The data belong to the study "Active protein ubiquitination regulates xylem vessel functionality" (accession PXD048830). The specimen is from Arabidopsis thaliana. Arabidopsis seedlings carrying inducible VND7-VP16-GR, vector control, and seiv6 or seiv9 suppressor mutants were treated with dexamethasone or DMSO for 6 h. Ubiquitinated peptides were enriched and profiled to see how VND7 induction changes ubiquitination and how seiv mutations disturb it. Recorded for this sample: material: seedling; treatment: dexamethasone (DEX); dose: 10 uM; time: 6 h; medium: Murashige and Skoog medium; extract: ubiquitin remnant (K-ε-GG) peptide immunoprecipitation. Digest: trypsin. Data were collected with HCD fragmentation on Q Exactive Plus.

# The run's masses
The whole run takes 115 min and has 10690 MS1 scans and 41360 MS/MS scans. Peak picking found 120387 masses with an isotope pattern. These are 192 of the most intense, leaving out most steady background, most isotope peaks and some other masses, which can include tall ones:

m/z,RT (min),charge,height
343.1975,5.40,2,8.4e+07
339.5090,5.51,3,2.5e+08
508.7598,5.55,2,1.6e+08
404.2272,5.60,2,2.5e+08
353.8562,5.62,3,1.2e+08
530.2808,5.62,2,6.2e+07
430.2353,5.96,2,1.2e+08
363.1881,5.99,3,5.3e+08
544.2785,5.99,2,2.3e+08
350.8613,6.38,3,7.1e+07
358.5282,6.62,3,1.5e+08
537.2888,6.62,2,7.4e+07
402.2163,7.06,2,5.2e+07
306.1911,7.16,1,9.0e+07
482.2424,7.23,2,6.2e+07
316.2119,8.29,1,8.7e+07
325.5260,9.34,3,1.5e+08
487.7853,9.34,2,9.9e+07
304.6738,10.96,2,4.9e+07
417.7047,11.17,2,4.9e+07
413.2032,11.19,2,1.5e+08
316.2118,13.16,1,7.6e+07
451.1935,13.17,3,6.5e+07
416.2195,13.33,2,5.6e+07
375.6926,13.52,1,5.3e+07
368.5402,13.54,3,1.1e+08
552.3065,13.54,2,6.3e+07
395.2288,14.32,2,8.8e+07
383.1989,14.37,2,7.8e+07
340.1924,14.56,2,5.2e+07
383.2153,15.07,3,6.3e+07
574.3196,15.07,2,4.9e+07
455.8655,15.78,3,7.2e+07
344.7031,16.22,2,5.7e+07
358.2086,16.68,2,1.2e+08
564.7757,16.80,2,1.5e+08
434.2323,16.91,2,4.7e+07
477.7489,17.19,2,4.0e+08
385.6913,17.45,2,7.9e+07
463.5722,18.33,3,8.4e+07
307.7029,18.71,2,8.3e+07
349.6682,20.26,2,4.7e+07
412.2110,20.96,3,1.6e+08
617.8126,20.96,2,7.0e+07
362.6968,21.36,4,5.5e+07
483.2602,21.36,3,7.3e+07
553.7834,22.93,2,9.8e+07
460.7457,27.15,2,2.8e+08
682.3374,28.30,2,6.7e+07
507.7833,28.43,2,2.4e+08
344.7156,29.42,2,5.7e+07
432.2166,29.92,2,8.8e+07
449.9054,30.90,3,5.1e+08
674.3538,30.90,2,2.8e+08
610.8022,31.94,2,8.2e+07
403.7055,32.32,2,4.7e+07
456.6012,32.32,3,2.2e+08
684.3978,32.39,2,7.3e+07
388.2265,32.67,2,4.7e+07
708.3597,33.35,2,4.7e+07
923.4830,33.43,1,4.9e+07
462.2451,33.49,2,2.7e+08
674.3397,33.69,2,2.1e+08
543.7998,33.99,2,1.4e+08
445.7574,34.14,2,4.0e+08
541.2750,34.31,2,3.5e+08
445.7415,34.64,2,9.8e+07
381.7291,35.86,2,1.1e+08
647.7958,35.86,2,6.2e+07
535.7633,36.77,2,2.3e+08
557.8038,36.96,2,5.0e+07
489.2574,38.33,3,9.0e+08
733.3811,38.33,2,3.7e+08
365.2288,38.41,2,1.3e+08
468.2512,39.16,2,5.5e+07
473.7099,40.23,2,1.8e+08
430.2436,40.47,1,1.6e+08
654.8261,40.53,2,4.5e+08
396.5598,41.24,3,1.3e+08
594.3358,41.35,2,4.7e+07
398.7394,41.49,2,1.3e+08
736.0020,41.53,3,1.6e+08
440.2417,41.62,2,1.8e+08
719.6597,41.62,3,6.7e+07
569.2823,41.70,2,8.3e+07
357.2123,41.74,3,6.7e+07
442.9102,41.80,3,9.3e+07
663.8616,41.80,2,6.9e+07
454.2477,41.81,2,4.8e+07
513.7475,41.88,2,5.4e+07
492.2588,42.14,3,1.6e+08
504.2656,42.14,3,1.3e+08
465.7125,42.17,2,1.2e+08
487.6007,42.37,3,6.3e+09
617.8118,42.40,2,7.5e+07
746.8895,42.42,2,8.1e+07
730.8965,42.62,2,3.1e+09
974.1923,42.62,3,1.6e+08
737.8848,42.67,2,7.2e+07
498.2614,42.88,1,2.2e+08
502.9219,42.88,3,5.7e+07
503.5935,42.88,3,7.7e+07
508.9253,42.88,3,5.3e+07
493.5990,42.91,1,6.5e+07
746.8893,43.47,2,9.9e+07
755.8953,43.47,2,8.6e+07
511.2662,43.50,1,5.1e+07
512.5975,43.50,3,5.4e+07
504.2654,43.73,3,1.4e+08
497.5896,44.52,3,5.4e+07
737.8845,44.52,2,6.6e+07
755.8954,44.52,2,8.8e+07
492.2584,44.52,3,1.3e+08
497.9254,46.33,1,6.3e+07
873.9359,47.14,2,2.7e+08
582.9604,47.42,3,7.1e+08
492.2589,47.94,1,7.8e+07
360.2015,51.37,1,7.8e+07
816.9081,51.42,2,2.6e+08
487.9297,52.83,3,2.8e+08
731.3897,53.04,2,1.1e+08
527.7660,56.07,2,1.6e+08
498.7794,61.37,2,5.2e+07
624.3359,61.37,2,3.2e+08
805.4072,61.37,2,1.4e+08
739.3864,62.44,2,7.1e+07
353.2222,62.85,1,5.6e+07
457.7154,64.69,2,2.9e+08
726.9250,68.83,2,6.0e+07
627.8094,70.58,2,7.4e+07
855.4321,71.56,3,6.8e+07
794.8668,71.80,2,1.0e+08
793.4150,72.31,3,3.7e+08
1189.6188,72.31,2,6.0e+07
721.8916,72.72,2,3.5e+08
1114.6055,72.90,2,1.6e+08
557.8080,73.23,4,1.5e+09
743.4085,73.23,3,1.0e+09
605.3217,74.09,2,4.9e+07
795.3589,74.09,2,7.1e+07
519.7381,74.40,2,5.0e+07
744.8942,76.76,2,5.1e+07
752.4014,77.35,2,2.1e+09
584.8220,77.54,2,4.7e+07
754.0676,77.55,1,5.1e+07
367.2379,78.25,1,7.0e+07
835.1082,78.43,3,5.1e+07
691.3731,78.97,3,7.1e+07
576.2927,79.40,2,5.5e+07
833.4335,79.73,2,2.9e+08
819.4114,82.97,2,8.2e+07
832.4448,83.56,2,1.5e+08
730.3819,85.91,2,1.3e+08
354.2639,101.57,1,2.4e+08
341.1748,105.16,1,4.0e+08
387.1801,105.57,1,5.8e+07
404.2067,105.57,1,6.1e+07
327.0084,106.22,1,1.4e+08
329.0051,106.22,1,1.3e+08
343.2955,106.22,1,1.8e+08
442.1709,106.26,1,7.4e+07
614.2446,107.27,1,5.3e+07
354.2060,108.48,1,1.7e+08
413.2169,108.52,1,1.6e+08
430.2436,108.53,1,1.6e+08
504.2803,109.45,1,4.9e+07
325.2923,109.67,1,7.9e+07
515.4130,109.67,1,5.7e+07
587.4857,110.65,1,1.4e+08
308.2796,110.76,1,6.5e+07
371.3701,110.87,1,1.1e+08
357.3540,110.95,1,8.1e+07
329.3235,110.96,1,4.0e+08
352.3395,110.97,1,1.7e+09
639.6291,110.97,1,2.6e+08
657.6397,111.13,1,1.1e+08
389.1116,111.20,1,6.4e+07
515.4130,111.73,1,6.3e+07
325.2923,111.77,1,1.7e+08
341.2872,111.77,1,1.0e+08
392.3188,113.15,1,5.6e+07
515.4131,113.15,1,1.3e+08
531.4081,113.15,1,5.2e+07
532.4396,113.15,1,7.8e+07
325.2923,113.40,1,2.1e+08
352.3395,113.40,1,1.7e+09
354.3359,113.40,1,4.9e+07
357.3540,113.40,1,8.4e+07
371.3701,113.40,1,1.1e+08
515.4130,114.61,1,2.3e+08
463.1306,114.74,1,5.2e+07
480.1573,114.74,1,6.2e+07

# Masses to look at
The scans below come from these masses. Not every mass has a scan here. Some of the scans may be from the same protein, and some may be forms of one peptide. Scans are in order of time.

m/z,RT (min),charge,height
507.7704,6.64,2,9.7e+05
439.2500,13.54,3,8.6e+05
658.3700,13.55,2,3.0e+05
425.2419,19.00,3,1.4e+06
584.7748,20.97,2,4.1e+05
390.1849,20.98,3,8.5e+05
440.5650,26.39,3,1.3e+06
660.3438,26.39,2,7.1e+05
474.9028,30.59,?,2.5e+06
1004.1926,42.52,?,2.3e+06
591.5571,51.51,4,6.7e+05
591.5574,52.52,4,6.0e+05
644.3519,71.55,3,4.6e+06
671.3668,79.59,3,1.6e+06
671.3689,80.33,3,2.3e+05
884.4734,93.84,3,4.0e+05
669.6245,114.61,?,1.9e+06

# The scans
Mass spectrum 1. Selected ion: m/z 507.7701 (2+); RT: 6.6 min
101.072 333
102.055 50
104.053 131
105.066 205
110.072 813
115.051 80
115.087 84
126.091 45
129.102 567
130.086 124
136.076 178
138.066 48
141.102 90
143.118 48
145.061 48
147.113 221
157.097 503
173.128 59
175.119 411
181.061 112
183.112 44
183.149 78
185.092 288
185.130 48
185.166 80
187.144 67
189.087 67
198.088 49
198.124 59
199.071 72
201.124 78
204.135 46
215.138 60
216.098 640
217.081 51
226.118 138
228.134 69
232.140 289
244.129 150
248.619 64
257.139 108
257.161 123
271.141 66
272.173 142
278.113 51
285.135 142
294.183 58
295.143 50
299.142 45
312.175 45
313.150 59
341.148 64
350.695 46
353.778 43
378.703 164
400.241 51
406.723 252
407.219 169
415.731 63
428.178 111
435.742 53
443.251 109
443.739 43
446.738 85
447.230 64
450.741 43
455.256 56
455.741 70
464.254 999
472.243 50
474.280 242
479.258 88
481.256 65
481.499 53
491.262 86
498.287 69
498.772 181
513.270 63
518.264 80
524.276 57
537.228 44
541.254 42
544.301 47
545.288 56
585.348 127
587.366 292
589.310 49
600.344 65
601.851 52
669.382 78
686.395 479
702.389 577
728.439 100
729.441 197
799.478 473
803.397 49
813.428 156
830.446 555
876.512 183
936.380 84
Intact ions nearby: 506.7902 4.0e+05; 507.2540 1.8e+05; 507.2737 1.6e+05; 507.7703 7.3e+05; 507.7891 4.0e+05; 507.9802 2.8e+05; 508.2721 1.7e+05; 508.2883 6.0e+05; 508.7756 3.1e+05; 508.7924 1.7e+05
Assignment: SPQDLK[GG]GR (prob. 0.99)
Marked peaks: 464.25 y(7)++, 702.39 y(5)+, 830.45 y(6)+, 157.10 a(2)+, 175.12 y(1)+, 101.07 immonium Q, 587.37 y(4)+, 232.14 y(2)+, 185.09 b(2)+, 406.72 y(6)-H2O++, 474.28 y(3)+, 498.77 p-H2O++, 407.22 y(6)-NH3++, 813.43 y(6)-NH3+, 428.18 b(4)+, 455.74 y(7)-NH3++, 341.15 int(PQD), 415.73 y(6)++, 513.27 a(5)+, 313.15 b(3)+, 294.18 y(4)++, 455.26 y(7)-H2O++, 295.14 b(3)-H2O+, 541.25 b(5)+

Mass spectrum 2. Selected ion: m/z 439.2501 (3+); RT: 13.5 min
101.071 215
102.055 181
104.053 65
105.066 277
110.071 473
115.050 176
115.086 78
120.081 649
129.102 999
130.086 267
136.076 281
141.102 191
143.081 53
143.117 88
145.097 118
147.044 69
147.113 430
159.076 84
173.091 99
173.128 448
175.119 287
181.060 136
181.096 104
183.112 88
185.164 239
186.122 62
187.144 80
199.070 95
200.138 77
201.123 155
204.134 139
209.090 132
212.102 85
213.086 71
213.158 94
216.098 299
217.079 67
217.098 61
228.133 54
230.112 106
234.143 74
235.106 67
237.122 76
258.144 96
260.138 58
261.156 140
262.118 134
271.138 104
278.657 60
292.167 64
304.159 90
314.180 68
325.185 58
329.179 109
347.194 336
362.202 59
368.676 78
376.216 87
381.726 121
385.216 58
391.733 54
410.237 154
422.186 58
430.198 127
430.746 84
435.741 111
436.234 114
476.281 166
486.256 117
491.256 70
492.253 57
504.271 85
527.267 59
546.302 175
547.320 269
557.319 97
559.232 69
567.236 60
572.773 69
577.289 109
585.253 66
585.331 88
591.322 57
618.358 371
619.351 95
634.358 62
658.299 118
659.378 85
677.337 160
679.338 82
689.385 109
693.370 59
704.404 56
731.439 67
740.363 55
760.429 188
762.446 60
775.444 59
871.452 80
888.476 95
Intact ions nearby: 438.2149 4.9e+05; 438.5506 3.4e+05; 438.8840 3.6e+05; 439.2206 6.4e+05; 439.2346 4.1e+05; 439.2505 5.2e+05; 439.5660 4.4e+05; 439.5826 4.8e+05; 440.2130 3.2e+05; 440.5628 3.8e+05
Assignment: SQLVQAAK[GG]TQK (prob. 0.99)
Marked peaks: 129.10 y(1)-H2O+, 147.11 y(1)+, 618.36 y(4)+, 216.10 b(2)+, 130.09 y(1)-NH3+, 101.07 immonium Q, 760.43 y(6)+, 410.24 b(4)-H2O+, 436.23 y(7)-NH3++, 435.74 y(7)-H2O++, 329.18 b(3)+, 689.39 y(5)+, 258.14 y(2)-NH3+, 888.48 y(7)+, 199.07 b(2)-NH3+, 376.22 y(3)+, 871.45 y(7)-NH3+

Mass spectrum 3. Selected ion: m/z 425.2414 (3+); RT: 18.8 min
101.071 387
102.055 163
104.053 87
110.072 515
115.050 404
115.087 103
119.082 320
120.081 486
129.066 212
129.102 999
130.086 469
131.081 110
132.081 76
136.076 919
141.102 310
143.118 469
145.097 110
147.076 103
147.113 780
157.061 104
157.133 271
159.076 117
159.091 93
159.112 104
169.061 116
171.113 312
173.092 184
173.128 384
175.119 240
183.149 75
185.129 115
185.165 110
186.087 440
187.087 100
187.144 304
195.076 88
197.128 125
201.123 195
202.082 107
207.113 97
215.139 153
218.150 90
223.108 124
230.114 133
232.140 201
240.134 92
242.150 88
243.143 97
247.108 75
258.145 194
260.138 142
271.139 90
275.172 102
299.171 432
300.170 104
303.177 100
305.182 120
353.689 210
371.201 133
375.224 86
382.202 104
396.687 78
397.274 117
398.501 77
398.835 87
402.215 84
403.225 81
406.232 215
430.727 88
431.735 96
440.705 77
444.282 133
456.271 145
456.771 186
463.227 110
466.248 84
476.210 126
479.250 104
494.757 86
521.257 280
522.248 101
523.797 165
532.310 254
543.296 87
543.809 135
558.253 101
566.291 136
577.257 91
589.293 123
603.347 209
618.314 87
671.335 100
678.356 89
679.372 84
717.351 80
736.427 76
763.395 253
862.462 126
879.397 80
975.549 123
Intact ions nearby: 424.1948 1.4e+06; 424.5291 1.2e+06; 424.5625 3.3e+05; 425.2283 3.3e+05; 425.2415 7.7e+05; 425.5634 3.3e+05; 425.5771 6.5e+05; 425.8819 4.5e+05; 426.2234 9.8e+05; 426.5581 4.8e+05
Assignment: IGQLVK[GG]DTSAK (prob. 0.99)
Marked peaks: 129.10 y(1)-H2O+, 147.11 y(1)+, 130.09 y(1)-NH3+, 143.12 a(2)+, 299.17 b(3)+, 101.07 immonium Q, 171.11 b(2)+, 521.26 y(5)+, 763.40 y(6)+, 406.23 y(4)+, 201.12 y(2)-NH3+, 862.46 y(7)+, 975.55 y(8)+, 305.18 y(3)+, 382.20 y(6)++, 431.74 y(7)++, 218.15 y(2)+, 543.30 y(9)-H2O++

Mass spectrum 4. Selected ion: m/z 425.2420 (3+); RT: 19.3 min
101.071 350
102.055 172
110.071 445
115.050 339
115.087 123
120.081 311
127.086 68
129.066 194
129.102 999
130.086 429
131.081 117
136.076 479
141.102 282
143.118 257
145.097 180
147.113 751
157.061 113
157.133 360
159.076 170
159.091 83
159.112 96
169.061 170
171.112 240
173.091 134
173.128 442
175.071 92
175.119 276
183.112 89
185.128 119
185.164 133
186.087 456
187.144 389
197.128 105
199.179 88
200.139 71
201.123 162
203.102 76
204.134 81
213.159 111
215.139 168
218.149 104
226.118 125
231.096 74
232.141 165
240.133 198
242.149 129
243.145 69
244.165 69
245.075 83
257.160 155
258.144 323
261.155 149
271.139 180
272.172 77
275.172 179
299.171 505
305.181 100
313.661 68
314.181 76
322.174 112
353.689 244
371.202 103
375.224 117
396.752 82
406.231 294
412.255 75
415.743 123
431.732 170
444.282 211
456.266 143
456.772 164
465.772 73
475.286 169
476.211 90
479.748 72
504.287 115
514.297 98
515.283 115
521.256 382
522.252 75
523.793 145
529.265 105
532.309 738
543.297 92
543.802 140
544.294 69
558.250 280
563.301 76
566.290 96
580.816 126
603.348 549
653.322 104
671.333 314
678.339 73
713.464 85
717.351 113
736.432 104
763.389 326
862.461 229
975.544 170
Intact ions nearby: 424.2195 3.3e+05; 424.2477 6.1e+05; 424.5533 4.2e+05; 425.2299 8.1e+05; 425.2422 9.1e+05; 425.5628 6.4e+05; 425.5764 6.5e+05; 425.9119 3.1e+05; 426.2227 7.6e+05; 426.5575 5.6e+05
The same precursor as scan 3. The peaks in common include scan 3's y(2)+, y(3)+, y(4)+, y(5)+, y(6)+, y(7)+, y(7)++ and y(8)+.
Assignment: IGQLVK[GG]DTSAK (prob. 0.99)
Marked peaks: 129.10 y(1)-H2O+, 147.11 y(1)+, 299.17 b(3)+, 130.09 y(1)-NH3+, 521.26 y(5)+, 101.07 immonium Q, 763.39 y(6)+, 406.23 y(4)+, 143.12 a(2)+, 171.11 b(2)+, 862.46 y(7)+, 975.54 y(8)+, 431.73 y(7)++, 201.12 y(2)-NH3+, 580.82 y(10)++, 736.43 b(6)-NH3+, 218.15 y(2)+, 305.18 y(3)+, 543.30 y(9)-H2O++, 412.26 b(4)+, 200.14 y(2)-H2O+

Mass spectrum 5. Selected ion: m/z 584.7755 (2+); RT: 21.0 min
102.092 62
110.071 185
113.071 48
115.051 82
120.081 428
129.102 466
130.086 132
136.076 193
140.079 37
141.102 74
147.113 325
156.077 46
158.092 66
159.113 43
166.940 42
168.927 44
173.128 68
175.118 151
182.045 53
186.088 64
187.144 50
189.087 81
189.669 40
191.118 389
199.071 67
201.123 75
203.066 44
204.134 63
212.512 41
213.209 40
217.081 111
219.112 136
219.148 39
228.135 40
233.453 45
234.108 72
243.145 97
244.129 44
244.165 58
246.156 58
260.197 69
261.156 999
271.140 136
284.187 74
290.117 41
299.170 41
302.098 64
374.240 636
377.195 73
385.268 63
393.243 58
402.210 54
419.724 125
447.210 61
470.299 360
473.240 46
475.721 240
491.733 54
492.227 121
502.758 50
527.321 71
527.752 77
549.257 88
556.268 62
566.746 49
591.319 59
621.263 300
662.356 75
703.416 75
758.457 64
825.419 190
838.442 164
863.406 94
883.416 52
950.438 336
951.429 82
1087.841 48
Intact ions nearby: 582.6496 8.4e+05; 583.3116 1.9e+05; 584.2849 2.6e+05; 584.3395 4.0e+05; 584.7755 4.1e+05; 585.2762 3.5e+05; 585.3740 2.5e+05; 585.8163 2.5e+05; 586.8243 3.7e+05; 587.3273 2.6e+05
Assignment: AFSK[GG]EDMAR (prob. 0.99)
Marked peaks: 120.08 immonium F, 191.12 a(2)+, 950.44 y(7)+, 621.26 y(5)+, 475.72 y(7)++, 175.12 y(1)+, 219.11 b(2)+, 492.23 y(4)+, 863.41 y(6)+, 549.26 y(8)++, 377.20 y(3)+, 158.09 y(1)-NH3+, 246.16 y(2)+

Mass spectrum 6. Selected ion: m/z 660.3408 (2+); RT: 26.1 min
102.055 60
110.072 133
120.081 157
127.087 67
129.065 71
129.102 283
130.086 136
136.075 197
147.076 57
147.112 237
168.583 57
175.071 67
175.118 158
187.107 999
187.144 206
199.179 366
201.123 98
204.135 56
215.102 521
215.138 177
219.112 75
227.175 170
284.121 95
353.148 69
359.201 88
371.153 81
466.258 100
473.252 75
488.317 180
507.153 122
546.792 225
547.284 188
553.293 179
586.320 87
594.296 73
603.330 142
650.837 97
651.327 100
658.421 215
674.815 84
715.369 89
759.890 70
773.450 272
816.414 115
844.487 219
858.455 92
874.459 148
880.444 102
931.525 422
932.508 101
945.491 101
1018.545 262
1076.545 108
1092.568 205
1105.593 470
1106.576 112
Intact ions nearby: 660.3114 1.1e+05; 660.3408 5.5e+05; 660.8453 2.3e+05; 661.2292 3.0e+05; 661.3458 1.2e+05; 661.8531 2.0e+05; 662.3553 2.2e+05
Assignment: DVSSSADGLK[GG]VK (prob. 0.99)
Marked peaks: 187.11 a(2)+, 215.10 b(2)+, 1105.59 y(10)+, 931.53 y(8)+, 129.10 y(1)-H2O+, 773.45 y(6)+, 1018.55 y(9)+, 147.11 y(1)+, 844.49 y(7)+, 658.42 y(5)+, 488.32 y(3)+, 553.29 y(10)++, 130.09 y(1)-NH3+, 651.33 p-H2O++, 466.26 y(8)++, 284.12 b(3)-H2O+, 371.15 b(4)-H2O+, 175.07 int(SS), 147.08 int(SS-CO)

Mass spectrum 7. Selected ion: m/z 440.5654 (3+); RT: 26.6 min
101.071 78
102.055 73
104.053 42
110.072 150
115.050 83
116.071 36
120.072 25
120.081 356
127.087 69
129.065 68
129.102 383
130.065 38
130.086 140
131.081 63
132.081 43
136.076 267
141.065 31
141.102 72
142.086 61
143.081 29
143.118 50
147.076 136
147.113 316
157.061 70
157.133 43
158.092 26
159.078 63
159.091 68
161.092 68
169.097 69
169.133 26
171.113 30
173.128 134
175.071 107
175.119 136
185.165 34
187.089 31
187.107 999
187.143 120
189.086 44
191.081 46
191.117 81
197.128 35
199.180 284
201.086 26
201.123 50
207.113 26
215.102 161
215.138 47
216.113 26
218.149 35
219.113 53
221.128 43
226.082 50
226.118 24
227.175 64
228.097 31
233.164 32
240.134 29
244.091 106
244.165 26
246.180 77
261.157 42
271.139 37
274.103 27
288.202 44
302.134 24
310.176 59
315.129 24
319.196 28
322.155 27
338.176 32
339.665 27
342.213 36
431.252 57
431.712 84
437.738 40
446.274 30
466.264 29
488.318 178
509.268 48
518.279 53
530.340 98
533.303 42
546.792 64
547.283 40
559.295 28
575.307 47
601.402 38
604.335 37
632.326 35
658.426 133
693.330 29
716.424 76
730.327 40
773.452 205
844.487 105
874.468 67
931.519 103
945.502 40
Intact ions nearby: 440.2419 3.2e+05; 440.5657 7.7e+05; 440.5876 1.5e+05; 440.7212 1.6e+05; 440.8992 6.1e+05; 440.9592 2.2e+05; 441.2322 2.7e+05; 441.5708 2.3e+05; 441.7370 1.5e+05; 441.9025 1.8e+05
Same neutral mass as scan 6, in a different charge state and at about the same time. Recurring here: that scan's b(2)+, y(1)+, y(3)+, y(5)+, y(6)+, y(7)+, y(8)+ and y(8)++.
Assignment: DVSSSADGLK[GG]VK (prob. 0.99)
Marked peaks: 187.11 a(2)+, 129.10 y(1)-H2O+, 147.11 y(1)+, 773.45 y(6)+, 488.32 y(3)+, 215.10 b(2)+, 130.09 y(1)-NH3+, 658.43 y(5)+, 244.09 int(ADG), 844.49 y(7)+, 931.52 y(8)+, 246.18 y(2)+, 601.40 y(4)+, 466.26 y(8)++, 274.10 int(SAD), 302.13 b(3)+

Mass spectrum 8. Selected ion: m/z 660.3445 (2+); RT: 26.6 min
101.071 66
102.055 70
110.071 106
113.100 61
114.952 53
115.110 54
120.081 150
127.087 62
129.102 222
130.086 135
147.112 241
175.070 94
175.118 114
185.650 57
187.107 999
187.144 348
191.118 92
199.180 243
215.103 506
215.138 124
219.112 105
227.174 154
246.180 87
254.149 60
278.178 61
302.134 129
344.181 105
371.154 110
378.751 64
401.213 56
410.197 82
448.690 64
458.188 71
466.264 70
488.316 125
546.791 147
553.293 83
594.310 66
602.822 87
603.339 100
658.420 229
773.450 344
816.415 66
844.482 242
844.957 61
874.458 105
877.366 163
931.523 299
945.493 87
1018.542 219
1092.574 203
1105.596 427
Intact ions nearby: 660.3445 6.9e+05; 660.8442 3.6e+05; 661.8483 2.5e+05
The same neutral mass as scan 7, in a different charge state and at about the same time. Shared peaks include that scan's y(1)+, y(2)+, y(3)+, y(5)+, y(6)+, y(7)+, y(8)+ and y(8)++.
Assignment: DVSSSADGLK[GG]VK (prob. 0.99)
Marked peaks: 187.11 a(2)+, 215.10 b(2)+, 1105.60 y(10)+, 773.45 y(6)+, 931.52 y(8)+, 844.48 y(7)+, 147.11 y(1)+, 658.42 y(5)+, 129.10 y(1)-H2O+, 1018.54 y(9)+, 130.09 y(1)-NH3+, 302.13 b(3)+, 488.32 y(3)+, 371.15 b(4)-H2O+, 175.07 int(SS), 602.82 y(11)++, 246.18 y(2)+, 553.29 y(10)++, 458.19 b(5)-H2O+, 466.26 y(8)++, 594.31 y(11)-NH3++

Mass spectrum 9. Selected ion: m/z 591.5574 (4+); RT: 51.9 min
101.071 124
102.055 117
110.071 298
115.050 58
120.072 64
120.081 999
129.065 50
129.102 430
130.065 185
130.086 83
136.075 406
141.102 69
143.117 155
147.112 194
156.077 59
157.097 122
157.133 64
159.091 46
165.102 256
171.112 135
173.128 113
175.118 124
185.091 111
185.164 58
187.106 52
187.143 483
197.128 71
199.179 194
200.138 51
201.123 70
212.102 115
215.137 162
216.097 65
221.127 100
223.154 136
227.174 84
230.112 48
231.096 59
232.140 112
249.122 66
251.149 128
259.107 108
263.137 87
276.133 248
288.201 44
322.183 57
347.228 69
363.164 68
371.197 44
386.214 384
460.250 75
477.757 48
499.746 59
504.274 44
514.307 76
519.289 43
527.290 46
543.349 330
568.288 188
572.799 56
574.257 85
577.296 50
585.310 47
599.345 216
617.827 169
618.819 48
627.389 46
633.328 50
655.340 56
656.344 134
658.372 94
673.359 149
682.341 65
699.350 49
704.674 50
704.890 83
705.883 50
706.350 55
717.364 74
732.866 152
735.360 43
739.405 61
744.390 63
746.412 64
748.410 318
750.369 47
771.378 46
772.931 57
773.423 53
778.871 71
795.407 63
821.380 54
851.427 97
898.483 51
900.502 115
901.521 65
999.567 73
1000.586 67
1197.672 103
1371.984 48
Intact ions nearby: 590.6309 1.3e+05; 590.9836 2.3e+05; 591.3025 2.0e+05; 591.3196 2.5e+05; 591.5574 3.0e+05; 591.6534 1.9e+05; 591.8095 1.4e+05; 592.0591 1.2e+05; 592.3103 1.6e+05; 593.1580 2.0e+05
Assignment: HILYEK[GG]TEVTDYELKPGGR picked at isotope +1 (prob. 0.99)
Marked peaks: 136.08 immonium Y, 386.21 y(4)+, 110.07 immonium H, 568.29 y(10)++, 617.83 y(11)++, 732.87 y(13)++, 223.15 a(2)+, 656.34 b(5)+, 251.15 b(2)+, 175.12 y(1)+, 102.06 immonium E, 212.10 int(PGG), 232.14 y(2)+, 514.31 y(5)+, 460.25 y(8)++, 682.34 y(12)++, 739.41 y(7)-NH3+, 898.48 b(6)+, 527.29 b(4)+, 627.39 y(6)+

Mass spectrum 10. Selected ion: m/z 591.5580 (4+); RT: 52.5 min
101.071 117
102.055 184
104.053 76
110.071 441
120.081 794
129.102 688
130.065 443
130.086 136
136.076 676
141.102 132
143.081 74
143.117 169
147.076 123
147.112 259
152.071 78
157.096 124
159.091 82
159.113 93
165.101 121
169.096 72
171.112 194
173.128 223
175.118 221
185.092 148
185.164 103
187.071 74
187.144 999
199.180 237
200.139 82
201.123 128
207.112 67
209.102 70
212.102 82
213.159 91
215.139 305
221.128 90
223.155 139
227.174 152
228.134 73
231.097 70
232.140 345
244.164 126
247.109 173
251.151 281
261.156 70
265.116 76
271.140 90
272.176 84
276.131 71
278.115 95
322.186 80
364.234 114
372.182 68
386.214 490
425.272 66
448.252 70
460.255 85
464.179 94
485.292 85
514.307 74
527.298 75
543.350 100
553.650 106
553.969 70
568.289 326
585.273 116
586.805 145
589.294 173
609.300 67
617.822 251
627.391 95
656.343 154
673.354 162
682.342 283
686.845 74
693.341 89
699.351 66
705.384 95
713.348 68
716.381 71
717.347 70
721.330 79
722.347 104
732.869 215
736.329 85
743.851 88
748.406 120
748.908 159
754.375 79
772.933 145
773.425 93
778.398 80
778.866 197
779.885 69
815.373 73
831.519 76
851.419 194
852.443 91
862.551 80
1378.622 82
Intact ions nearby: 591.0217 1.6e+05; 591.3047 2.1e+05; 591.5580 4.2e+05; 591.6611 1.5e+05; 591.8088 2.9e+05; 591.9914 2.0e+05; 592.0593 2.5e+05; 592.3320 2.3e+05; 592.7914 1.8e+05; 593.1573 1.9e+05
Assignment: HILYEK[GG]TEVTDYELKPGGR picked at isotope +1 (prob. 0.99)
Marked peaks: 136.08 immonium Y, 386.21 y(4)+, 110.07 immonium H, 232.14 y(2)+, 568.29 y(10)++, 682.34 y(12)++, 251.15 b(2)+, 617.82 y(11)++, 175.12 y(1)+, 732.87 y(13)++, 102.06 immonium E, 656.34 b(5)+, 586.81 p-H2O++++, 223.16 a(2)+, 364.23 b(3)+, 627.39 y(6)+, 460.26 y(8)++, 212.10 int(PGG), 527.30 b(4)+, 514.31 y(5)+, 713.35 b(11)-H2O++

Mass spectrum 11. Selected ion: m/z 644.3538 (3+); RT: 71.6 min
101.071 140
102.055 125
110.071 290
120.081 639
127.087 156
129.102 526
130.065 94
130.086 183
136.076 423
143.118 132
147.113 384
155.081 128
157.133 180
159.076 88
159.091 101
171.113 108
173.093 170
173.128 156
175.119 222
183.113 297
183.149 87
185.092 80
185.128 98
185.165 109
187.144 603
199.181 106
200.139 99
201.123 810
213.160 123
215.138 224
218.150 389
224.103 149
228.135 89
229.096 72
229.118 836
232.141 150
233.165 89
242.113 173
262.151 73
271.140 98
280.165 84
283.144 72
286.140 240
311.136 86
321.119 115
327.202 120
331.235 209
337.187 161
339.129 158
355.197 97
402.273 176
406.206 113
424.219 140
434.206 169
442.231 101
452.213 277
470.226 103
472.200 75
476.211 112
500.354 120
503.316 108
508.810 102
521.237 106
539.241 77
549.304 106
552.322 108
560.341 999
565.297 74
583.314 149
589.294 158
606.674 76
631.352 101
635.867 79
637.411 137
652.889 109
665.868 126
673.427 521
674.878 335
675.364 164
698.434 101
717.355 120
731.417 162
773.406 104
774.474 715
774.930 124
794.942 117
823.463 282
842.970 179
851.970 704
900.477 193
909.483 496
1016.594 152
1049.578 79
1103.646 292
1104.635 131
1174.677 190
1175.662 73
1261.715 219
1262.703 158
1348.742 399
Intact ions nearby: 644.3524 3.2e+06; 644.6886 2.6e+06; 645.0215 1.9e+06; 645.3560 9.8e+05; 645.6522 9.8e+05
Assignment: IDGPSLSSASK[GG]TLGTALAK (prob. 0.99)
Marked peaks: 560.34 y(6)+, 229.12 b(2)+, 201.12 a(2)+, 774.47 y(8)+, 851.97 y(17)++, 187.14 int(TL-CO), 129.10 y(1)-H2O+, 673.43 y(7)+, 909.48 y(18)++, 1348.74 y(13)+, 218.15 y(2)+, 147.11 y(1)+, 674.88 y(13)++, 1103.65 y(10)+, 823.46 y(16)++, 452.21 b(5)-H2O+, 286.14 b(3)+, 215.14 int(TL), 1261.72 y(12)+, 331.24 y(3)+, 900.48 y(18)-H2O++, 1174.68 y(11)+, 130.09 y(1)-NH3+, 157.13 int(AL-CO), 842.97 y(17)-H2O++, 402.27 y(4)+, 242.11 int(GPS), 173.09 int(TA), 731.42 y(14)++, 127.09 int(GP-CO), 1016.59 y(9)+, 224.10 int(GPS-H2O), 583.31 b(6)+, 143.12 int(LG-CO), 155.08 int(GP), 665.87 y(13)-H2O++, 774.93 y(15)++, 171.11 int(LG), 552.32 y(10)++, 503.32 y(5)+, 470.23 b(5)+, 508.81 y(9)++, 631.35 y(12)++, 442.23 a(5)+, 200.14 y(2)-H2O+, 185.13 int(AL), 355.20 int(GPSL), 159.08 int(SA), 185.09 int(PS), 565.30 b(6)-H2O+

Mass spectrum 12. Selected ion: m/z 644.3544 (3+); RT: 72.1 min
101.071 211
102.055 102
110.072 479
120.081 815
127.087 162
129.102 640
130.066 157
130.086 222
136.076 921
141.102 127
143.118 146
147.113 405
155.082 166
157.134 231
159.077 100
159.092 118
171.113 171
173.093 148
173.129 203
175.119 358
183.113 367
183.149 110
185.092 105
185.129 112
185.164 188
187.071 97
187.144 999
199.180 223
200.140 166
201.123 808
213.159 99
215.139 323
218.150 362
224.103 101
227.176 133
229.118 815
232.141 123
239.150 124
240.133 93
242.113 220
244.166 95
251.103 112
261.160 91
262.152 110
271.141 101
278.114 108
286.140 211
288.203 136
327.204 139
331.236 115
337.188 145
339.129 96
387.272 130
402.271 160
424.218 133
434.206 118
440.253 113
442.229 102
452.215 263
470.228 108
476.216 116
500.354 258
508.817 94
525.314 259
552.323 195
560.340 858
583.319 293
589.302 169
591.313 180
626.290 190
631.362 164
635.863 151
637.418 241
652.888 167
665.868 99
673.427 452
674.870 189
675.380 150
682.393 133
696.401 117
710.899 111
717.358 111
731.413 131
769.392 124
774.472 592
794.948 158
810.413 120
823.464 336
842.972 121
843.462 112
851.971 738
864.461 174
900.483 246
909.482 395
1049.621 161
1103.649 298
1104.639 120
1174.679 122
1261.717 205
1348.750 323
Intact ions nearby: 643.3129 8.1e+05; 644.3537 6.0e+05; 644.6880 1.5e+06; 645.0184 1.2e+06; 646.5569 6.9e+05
Same precursor as scan 11. The peaks in common include that scan's y(12)+, y(12)++, y(13)+, y(13)++, y(14)++, y(16)++, y(17)++ and y(18)++.
Assignment: IDGPSLSSASK[GG]TLGTALAK (prob. 0.99)
Marked peaks: 187.14 int(TL-CO), 560.34 y(6)+, 229.12 b(2)+, 201.12 a(2)+, 851.97 y(17)++, 129.10 y(1)-H2O+, 774.47 y(8)+, 673.43 y(7)+, 147.11 y(1)+, 909.48 y(18)++, 218.15 y(2)+, 823.46 y(16)++, 215.14 int(TL), 1348.75 y(13)+, 1103.65 y(10)+, 583.32 b(6)+, 452.22 b(5)-H2O+, 900.48 y(18)-H2O++, 157.13 int(AL-CO), 130.09 y(1)-NH3+, 242.11 int(GPS), 286.14 b(3)+, 1261.72 y(12)+, 552.32 y(10)++, 674.87 y(13)++, 171.11 int(LG), 155.08 int(GP), 200.14 y(2)-H2O+, 631.36 y(12)++, 127.09 int(GP-CO), 402.27 y(4)+, 173.09 int(TA), 143.12 int(LG-CO), 731.41 y(14)++, 1174.68 y(11)+, 842.97 y(17)-H2O++, 810.41 b(9)-H2O+, 331.24 y(3)+, 185.13 int(AL), 843.46 y(17)-NH3++, 470.23 b(5)+, 185.09 int(PS), 442.23 a(5)+, 224.10 int(GPS-H2O), 159.08 int(SA), 665.87 y(13)-H2O++, 508.82 y(9)++

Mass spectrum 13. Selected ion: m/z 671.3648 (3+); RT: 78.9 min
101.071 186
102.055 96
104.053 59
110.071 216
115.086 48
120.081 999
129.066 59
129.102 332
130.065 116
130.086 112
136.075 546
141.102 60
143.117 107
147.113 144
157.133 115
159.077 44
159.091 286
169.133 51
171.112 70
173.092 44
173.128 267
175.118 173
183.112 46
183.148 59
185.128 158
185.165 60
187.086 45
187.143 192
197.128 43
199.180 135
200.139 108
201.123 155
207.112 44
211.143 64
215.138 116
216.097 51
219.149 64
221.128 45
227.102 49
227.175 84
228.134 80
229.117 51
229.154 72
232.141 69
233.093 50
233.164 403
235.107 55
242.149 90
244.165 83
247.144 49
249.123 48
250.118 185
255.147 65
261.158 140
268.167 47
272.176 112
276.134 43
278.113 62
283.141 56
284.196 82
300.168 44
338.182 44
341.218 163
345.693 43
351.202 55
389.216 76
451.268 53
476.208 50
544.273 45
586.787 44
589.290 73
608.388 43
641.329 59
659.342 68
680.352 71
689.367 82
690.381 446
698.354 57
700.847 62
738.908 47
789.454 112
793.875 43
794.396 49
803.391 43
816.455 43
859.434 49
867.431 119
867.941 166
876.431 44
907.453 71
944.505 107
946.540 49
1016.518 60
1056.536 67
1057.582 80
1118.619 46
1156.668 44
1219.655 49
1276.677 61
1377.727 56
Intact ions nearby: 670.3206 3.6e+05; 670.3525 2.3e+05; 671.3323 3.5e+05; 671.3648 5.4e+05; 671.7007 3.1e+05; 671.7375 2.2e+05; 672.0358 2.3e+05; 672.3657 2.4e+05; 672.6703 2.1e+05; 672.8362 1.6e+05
Assignment: FLQFVTGTSK[GG]VPLEGFK (prob. 0.99)
Marked peaks: 120.08 immonium F, 690.38 y(6)+, 233.16 a(2)+, 129.10 y(1)-H2O+, 101.07 immonium Q, 867.94 y(15)-NH3++, 147.11 y(1)+, 261.16 b(2)+, 130.09 y(1)-NH3+, 789.45 y(7)+, 102.06 immonium E, 689.37 y(12)++, 389.22 b(3)+, 1276.68 y(11)+, 1377.73 y(12)+, 351.20 y(3)+, 1219.66 y(10)+, 738.91 y(13)++, 1118.62 y(9)+, 544.27 int(PLEGF), 345.69 y(6)++

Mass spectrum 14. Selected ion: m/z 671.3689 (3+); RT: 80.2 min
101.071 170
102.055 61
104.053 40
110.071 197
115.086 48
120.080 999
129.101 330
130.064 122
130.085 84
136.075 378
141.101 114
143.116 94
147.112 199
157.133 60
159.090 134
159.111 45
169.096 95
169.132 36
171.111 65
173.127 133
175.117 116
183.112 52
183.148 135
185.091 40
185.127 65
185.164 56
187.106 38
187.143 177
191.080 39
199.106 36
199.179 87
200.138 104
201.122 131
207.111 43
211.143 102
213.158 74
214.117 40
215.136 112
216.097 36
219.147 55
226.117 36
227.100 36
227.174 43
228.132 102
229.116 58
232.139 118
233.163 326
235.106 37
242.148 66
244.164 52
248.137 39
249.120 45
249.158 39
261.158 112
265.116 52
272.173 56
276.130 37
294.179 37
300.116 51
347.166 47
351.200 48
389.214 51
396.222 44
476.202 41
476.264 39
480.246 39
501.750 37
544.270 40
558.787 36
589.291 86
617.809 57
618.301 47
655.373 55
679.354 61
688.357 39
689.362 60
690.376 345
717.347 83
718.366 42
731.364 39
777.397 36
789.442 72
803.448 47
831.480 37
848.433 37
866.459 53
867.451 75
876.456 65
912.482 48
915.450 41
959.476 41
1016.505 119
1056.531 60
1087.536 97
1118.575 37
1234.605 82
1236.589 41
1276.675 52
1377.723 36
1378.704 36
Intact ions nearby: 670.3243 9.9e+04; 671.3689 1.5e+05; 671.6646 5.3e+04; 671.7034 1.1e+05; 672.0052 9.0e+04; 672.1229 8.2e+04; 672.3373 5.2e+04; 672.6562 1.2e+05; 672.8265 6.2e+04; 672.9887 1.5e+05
Same precursor as scan 13. The peaks in common include that scan's b(3)+, y(1)+, y(3)+, y(6)+, y(7)+, y(11)+, y(12)+ and y(12)++.
Assignment: FLQFVTGTSK[GG]VPLEGFK (prob. 0.99)
Marked peaks: 120.08 immonium F, 690.38 y(6)+, 129.10 y(1)-H2O+, 233.16 a(2)+, 147.11 y(1)+, 101.07 immonium Q, 261.16 b(2)+, 130.09 y(1)-NH3+, 867.45 y(15)-H2O++, 789.44 y(7)+, 876.46 y(15)++, 102.06 immonium E, 689.36 y(12)++, 1276.68 y(11)+, 389.21 b(3)+, 351.20 y(3)+, 544.27 int(PLEGF), 480.25 y(4)+, 294.18 y(2)+, 1377.72 y(12)+

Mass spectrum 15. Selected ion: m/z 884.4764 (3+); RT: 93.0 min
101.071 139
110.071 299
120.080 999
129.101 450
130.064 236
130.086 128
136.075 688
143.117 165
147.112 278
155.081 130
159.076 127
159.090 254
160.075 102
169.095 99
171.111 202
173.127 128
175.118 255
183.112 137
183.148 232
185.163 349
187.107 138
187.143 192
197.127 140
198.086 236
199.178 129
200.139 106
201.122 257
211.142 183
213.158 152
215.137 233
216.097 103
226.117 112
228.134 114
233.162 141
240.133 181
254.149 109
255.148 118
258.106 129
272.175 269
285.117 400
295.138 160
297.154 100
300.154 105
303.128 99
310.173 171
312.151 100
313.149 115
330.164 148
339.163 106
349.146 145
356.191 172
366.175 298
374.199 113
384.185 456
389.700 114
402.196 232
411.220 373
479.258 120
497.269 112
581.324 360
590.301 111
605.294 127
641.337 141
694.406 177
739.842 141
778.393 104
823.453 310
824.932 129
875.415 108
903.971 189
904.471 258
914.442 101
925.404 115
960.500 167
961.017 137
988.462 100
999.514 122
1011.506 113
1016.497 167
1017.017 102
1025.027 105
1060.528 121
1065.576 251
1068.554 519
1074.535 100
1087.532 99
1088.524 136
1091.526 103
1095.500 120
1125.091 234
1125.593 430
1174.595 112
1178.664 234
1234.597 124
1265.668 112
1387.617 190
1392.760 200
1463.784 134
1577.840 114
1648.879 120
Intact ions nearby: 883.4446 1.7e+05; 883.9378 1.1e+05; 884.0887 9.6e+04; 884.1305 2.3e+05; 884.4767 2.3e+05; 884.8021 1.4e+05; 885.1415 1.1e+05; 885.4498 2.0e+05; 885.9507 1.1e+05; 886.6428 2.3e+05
Assignment: GSASVISELSAANADVLK[GG]ELGITYK picked at isotope +1 (prob. 0.90)
Marked peaks: 136.08 immonium Y, 1068.55 y(19)++, 384.19 b(5)-H2O+, 129.10 y(1)-H2O+, 1125.59 y(20)++ M+1, 285.12 b(4)-H2O+, 411.22 y(3)+, 581.32 y(5)+, 823.45 y(7)+, 147.11 y(1)+, 904.47 y(16)++ M+1, 1065.58 y(8)+, 198.09 b(3)-H2O+, 1125.09 y(20)++, 1178.66 y(9)+, 402.20 b(5)+, 1392.76 y(11)+, 903.97 y(16)++, 694.41 y(6)+, 310.17 y(2)+, 330.16 int(ISE), 1463.78 y(12)+, 824.93 y(14)++, 130.09 y(1)-NH3+, 1648.88 y(14)+, 1577.84 y(13)+, 374.20 a(5)+, 497.27 b(6)-H2O+, 1025.03 y(18)++, 300.15 int(ELG), 216.10 b(3)+, 312.15 int(ISE-H2O), 303.13 b(4)+

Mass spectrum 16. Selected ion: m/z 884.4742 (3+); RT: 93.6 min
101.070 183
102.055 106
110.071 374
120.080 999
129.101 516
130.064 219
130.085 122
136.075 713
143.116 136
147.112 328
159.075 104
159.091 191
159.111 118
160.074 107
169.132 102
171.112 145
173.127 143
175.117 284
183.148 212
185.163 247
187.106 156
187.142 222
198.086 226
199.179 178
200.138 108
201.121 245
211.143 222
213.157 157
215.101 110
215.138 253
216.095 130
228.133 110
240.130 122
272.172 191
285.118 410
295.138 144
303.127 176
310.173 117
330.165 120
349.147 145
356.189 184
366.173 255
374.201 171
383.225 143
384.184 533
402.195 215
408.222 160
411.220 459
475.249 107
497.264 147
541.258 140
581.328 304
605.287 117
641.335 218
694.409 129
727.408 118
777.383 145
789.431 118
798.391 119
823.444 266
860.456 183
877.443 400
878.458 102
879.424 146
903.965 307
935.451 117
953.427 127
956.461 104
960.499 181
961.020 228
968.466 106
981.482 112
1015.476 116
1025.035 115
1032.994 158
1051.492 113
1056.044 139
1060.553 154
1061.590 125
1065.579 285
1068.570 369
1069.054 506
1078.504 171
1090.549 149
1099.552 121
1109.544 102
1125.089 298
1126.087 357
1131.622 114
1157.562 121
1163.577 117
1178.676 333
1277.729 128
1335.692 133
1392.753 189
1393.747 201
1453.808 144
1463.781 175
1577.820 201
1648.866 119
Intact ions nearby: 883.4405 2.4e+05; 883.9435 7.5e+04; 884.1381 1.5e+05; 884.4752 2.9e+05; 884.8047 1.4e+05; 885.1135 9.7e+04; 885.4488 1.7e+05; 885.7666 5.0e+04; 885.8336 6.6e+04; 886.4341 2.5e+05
Assignment: GSASVISELSAANADVLK[GG]ELGITYK picked at isotope +1 (prob. 0.99)
Marked peaks: 136.08 immonium Y, 384.18 b(5)-H2O+, 129.10 y(1)-H2O+, 411.22 y(3)+, 285.12 b(4)-H2O+, 1068.57 y(19)++, 1178.68 y(9)+, 147.11 y(1)+, 903.97 y(16)++, 581.33 y(5)+, 1125.09 y(20)++, 1065.58 y(8)+, 823.44 y(7)+, 198.09 b(3)-H2O+, 402.20 b(5)+, 1393.75 y(11)+ M+1, 1577.82 y(13)+, 1392.75 y(11)+, 860.46 y(15)++, 960.50 y(17)++, 303.13 b(4)+, 1463.78 y(12)+, 374.20 a(5)+, 497.26 b(6)-H2O+, 216.10 b(3)+, 694.41 y(6)+, 1277.73 y(10)+, 130.09 y(1)-NH3+, 330.17 int(ISE), 1648.87 y(14)+, 789.43 y(13)++, 310.17 y(2)+, 1025.04 y(18)++, 102.06 immonium E, 878.46 p-NH3+++

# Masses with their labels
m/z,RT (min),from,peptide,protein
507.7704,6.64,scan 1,SPQDLK[GG]GR,UPL2 (or a close relative)
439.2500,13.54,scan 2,SQLVQAAK[GG]TQK,SYP22
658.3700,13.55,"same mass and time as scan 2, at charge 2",SQLVQAAK[GG]TQK,SYP22
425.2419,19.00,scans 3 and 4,IGQLVK[GG]DTSAK,SYP22 (or a close relative)
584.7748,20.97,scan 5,AFSK[GG]EDMAR,UPL2 (or a close relative)
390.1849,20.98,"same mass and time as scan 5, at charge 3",AFSK[GG]EDMAR,UPL2 (or a close relative)
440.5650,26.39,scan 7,DVSSSADGLK[GG]VK,UPL2
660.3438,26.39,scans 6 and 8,DVSSSADGLK[GG]VK,UPL2
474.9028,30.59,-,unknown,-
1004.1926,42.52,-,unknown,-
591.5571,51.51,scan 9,HILYEK[GG]TEVTDYELKPGGR picked at isotope +1,UPL2 (or a close relative)
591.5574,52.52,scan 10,HILYEK[GG]TEVTDYELKPGGR picked at isotope +1,UPL2 (or a close relative)
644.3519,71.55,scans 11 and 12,IDGPSLSSASK[GG]TLGTALAK,UPL2
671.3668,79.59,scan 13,FLQFVTGTSK[GG]VPLEGFK,UPL2 (or a close relative)
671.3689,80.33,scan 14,FLQFVTGTSK[GG]VPLEGFK,UPL2 (or a close relative)
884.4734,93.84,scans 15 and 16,GSASVISELSAANADVLK[GG]ELGITYK picked at isotope +1,UPL2
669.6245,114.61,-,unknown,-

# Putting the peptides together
- Scans 1, 5, 6, 7, 8, 9, 10, 11, 12, 13, 14, 15 and 16: 7 peptides of E3 ubiquitin-protein ligase UPL2 (UPL2, Q8H0T4). These scans cover residues 845-869, 1032-1050, 2754-2765, 3317-3324, 3460-3478 and 3571-3596 of its 3658 residues. 4 of the peptides could also come from a close relative.
- Scans 2, 3 and 4: 2 peptides of Syntaxin-22 (SYP22, P93654). These scans cover residues 69-79 and 232-242 of its 268 residues. 1 of the peptides could also come from a close relative.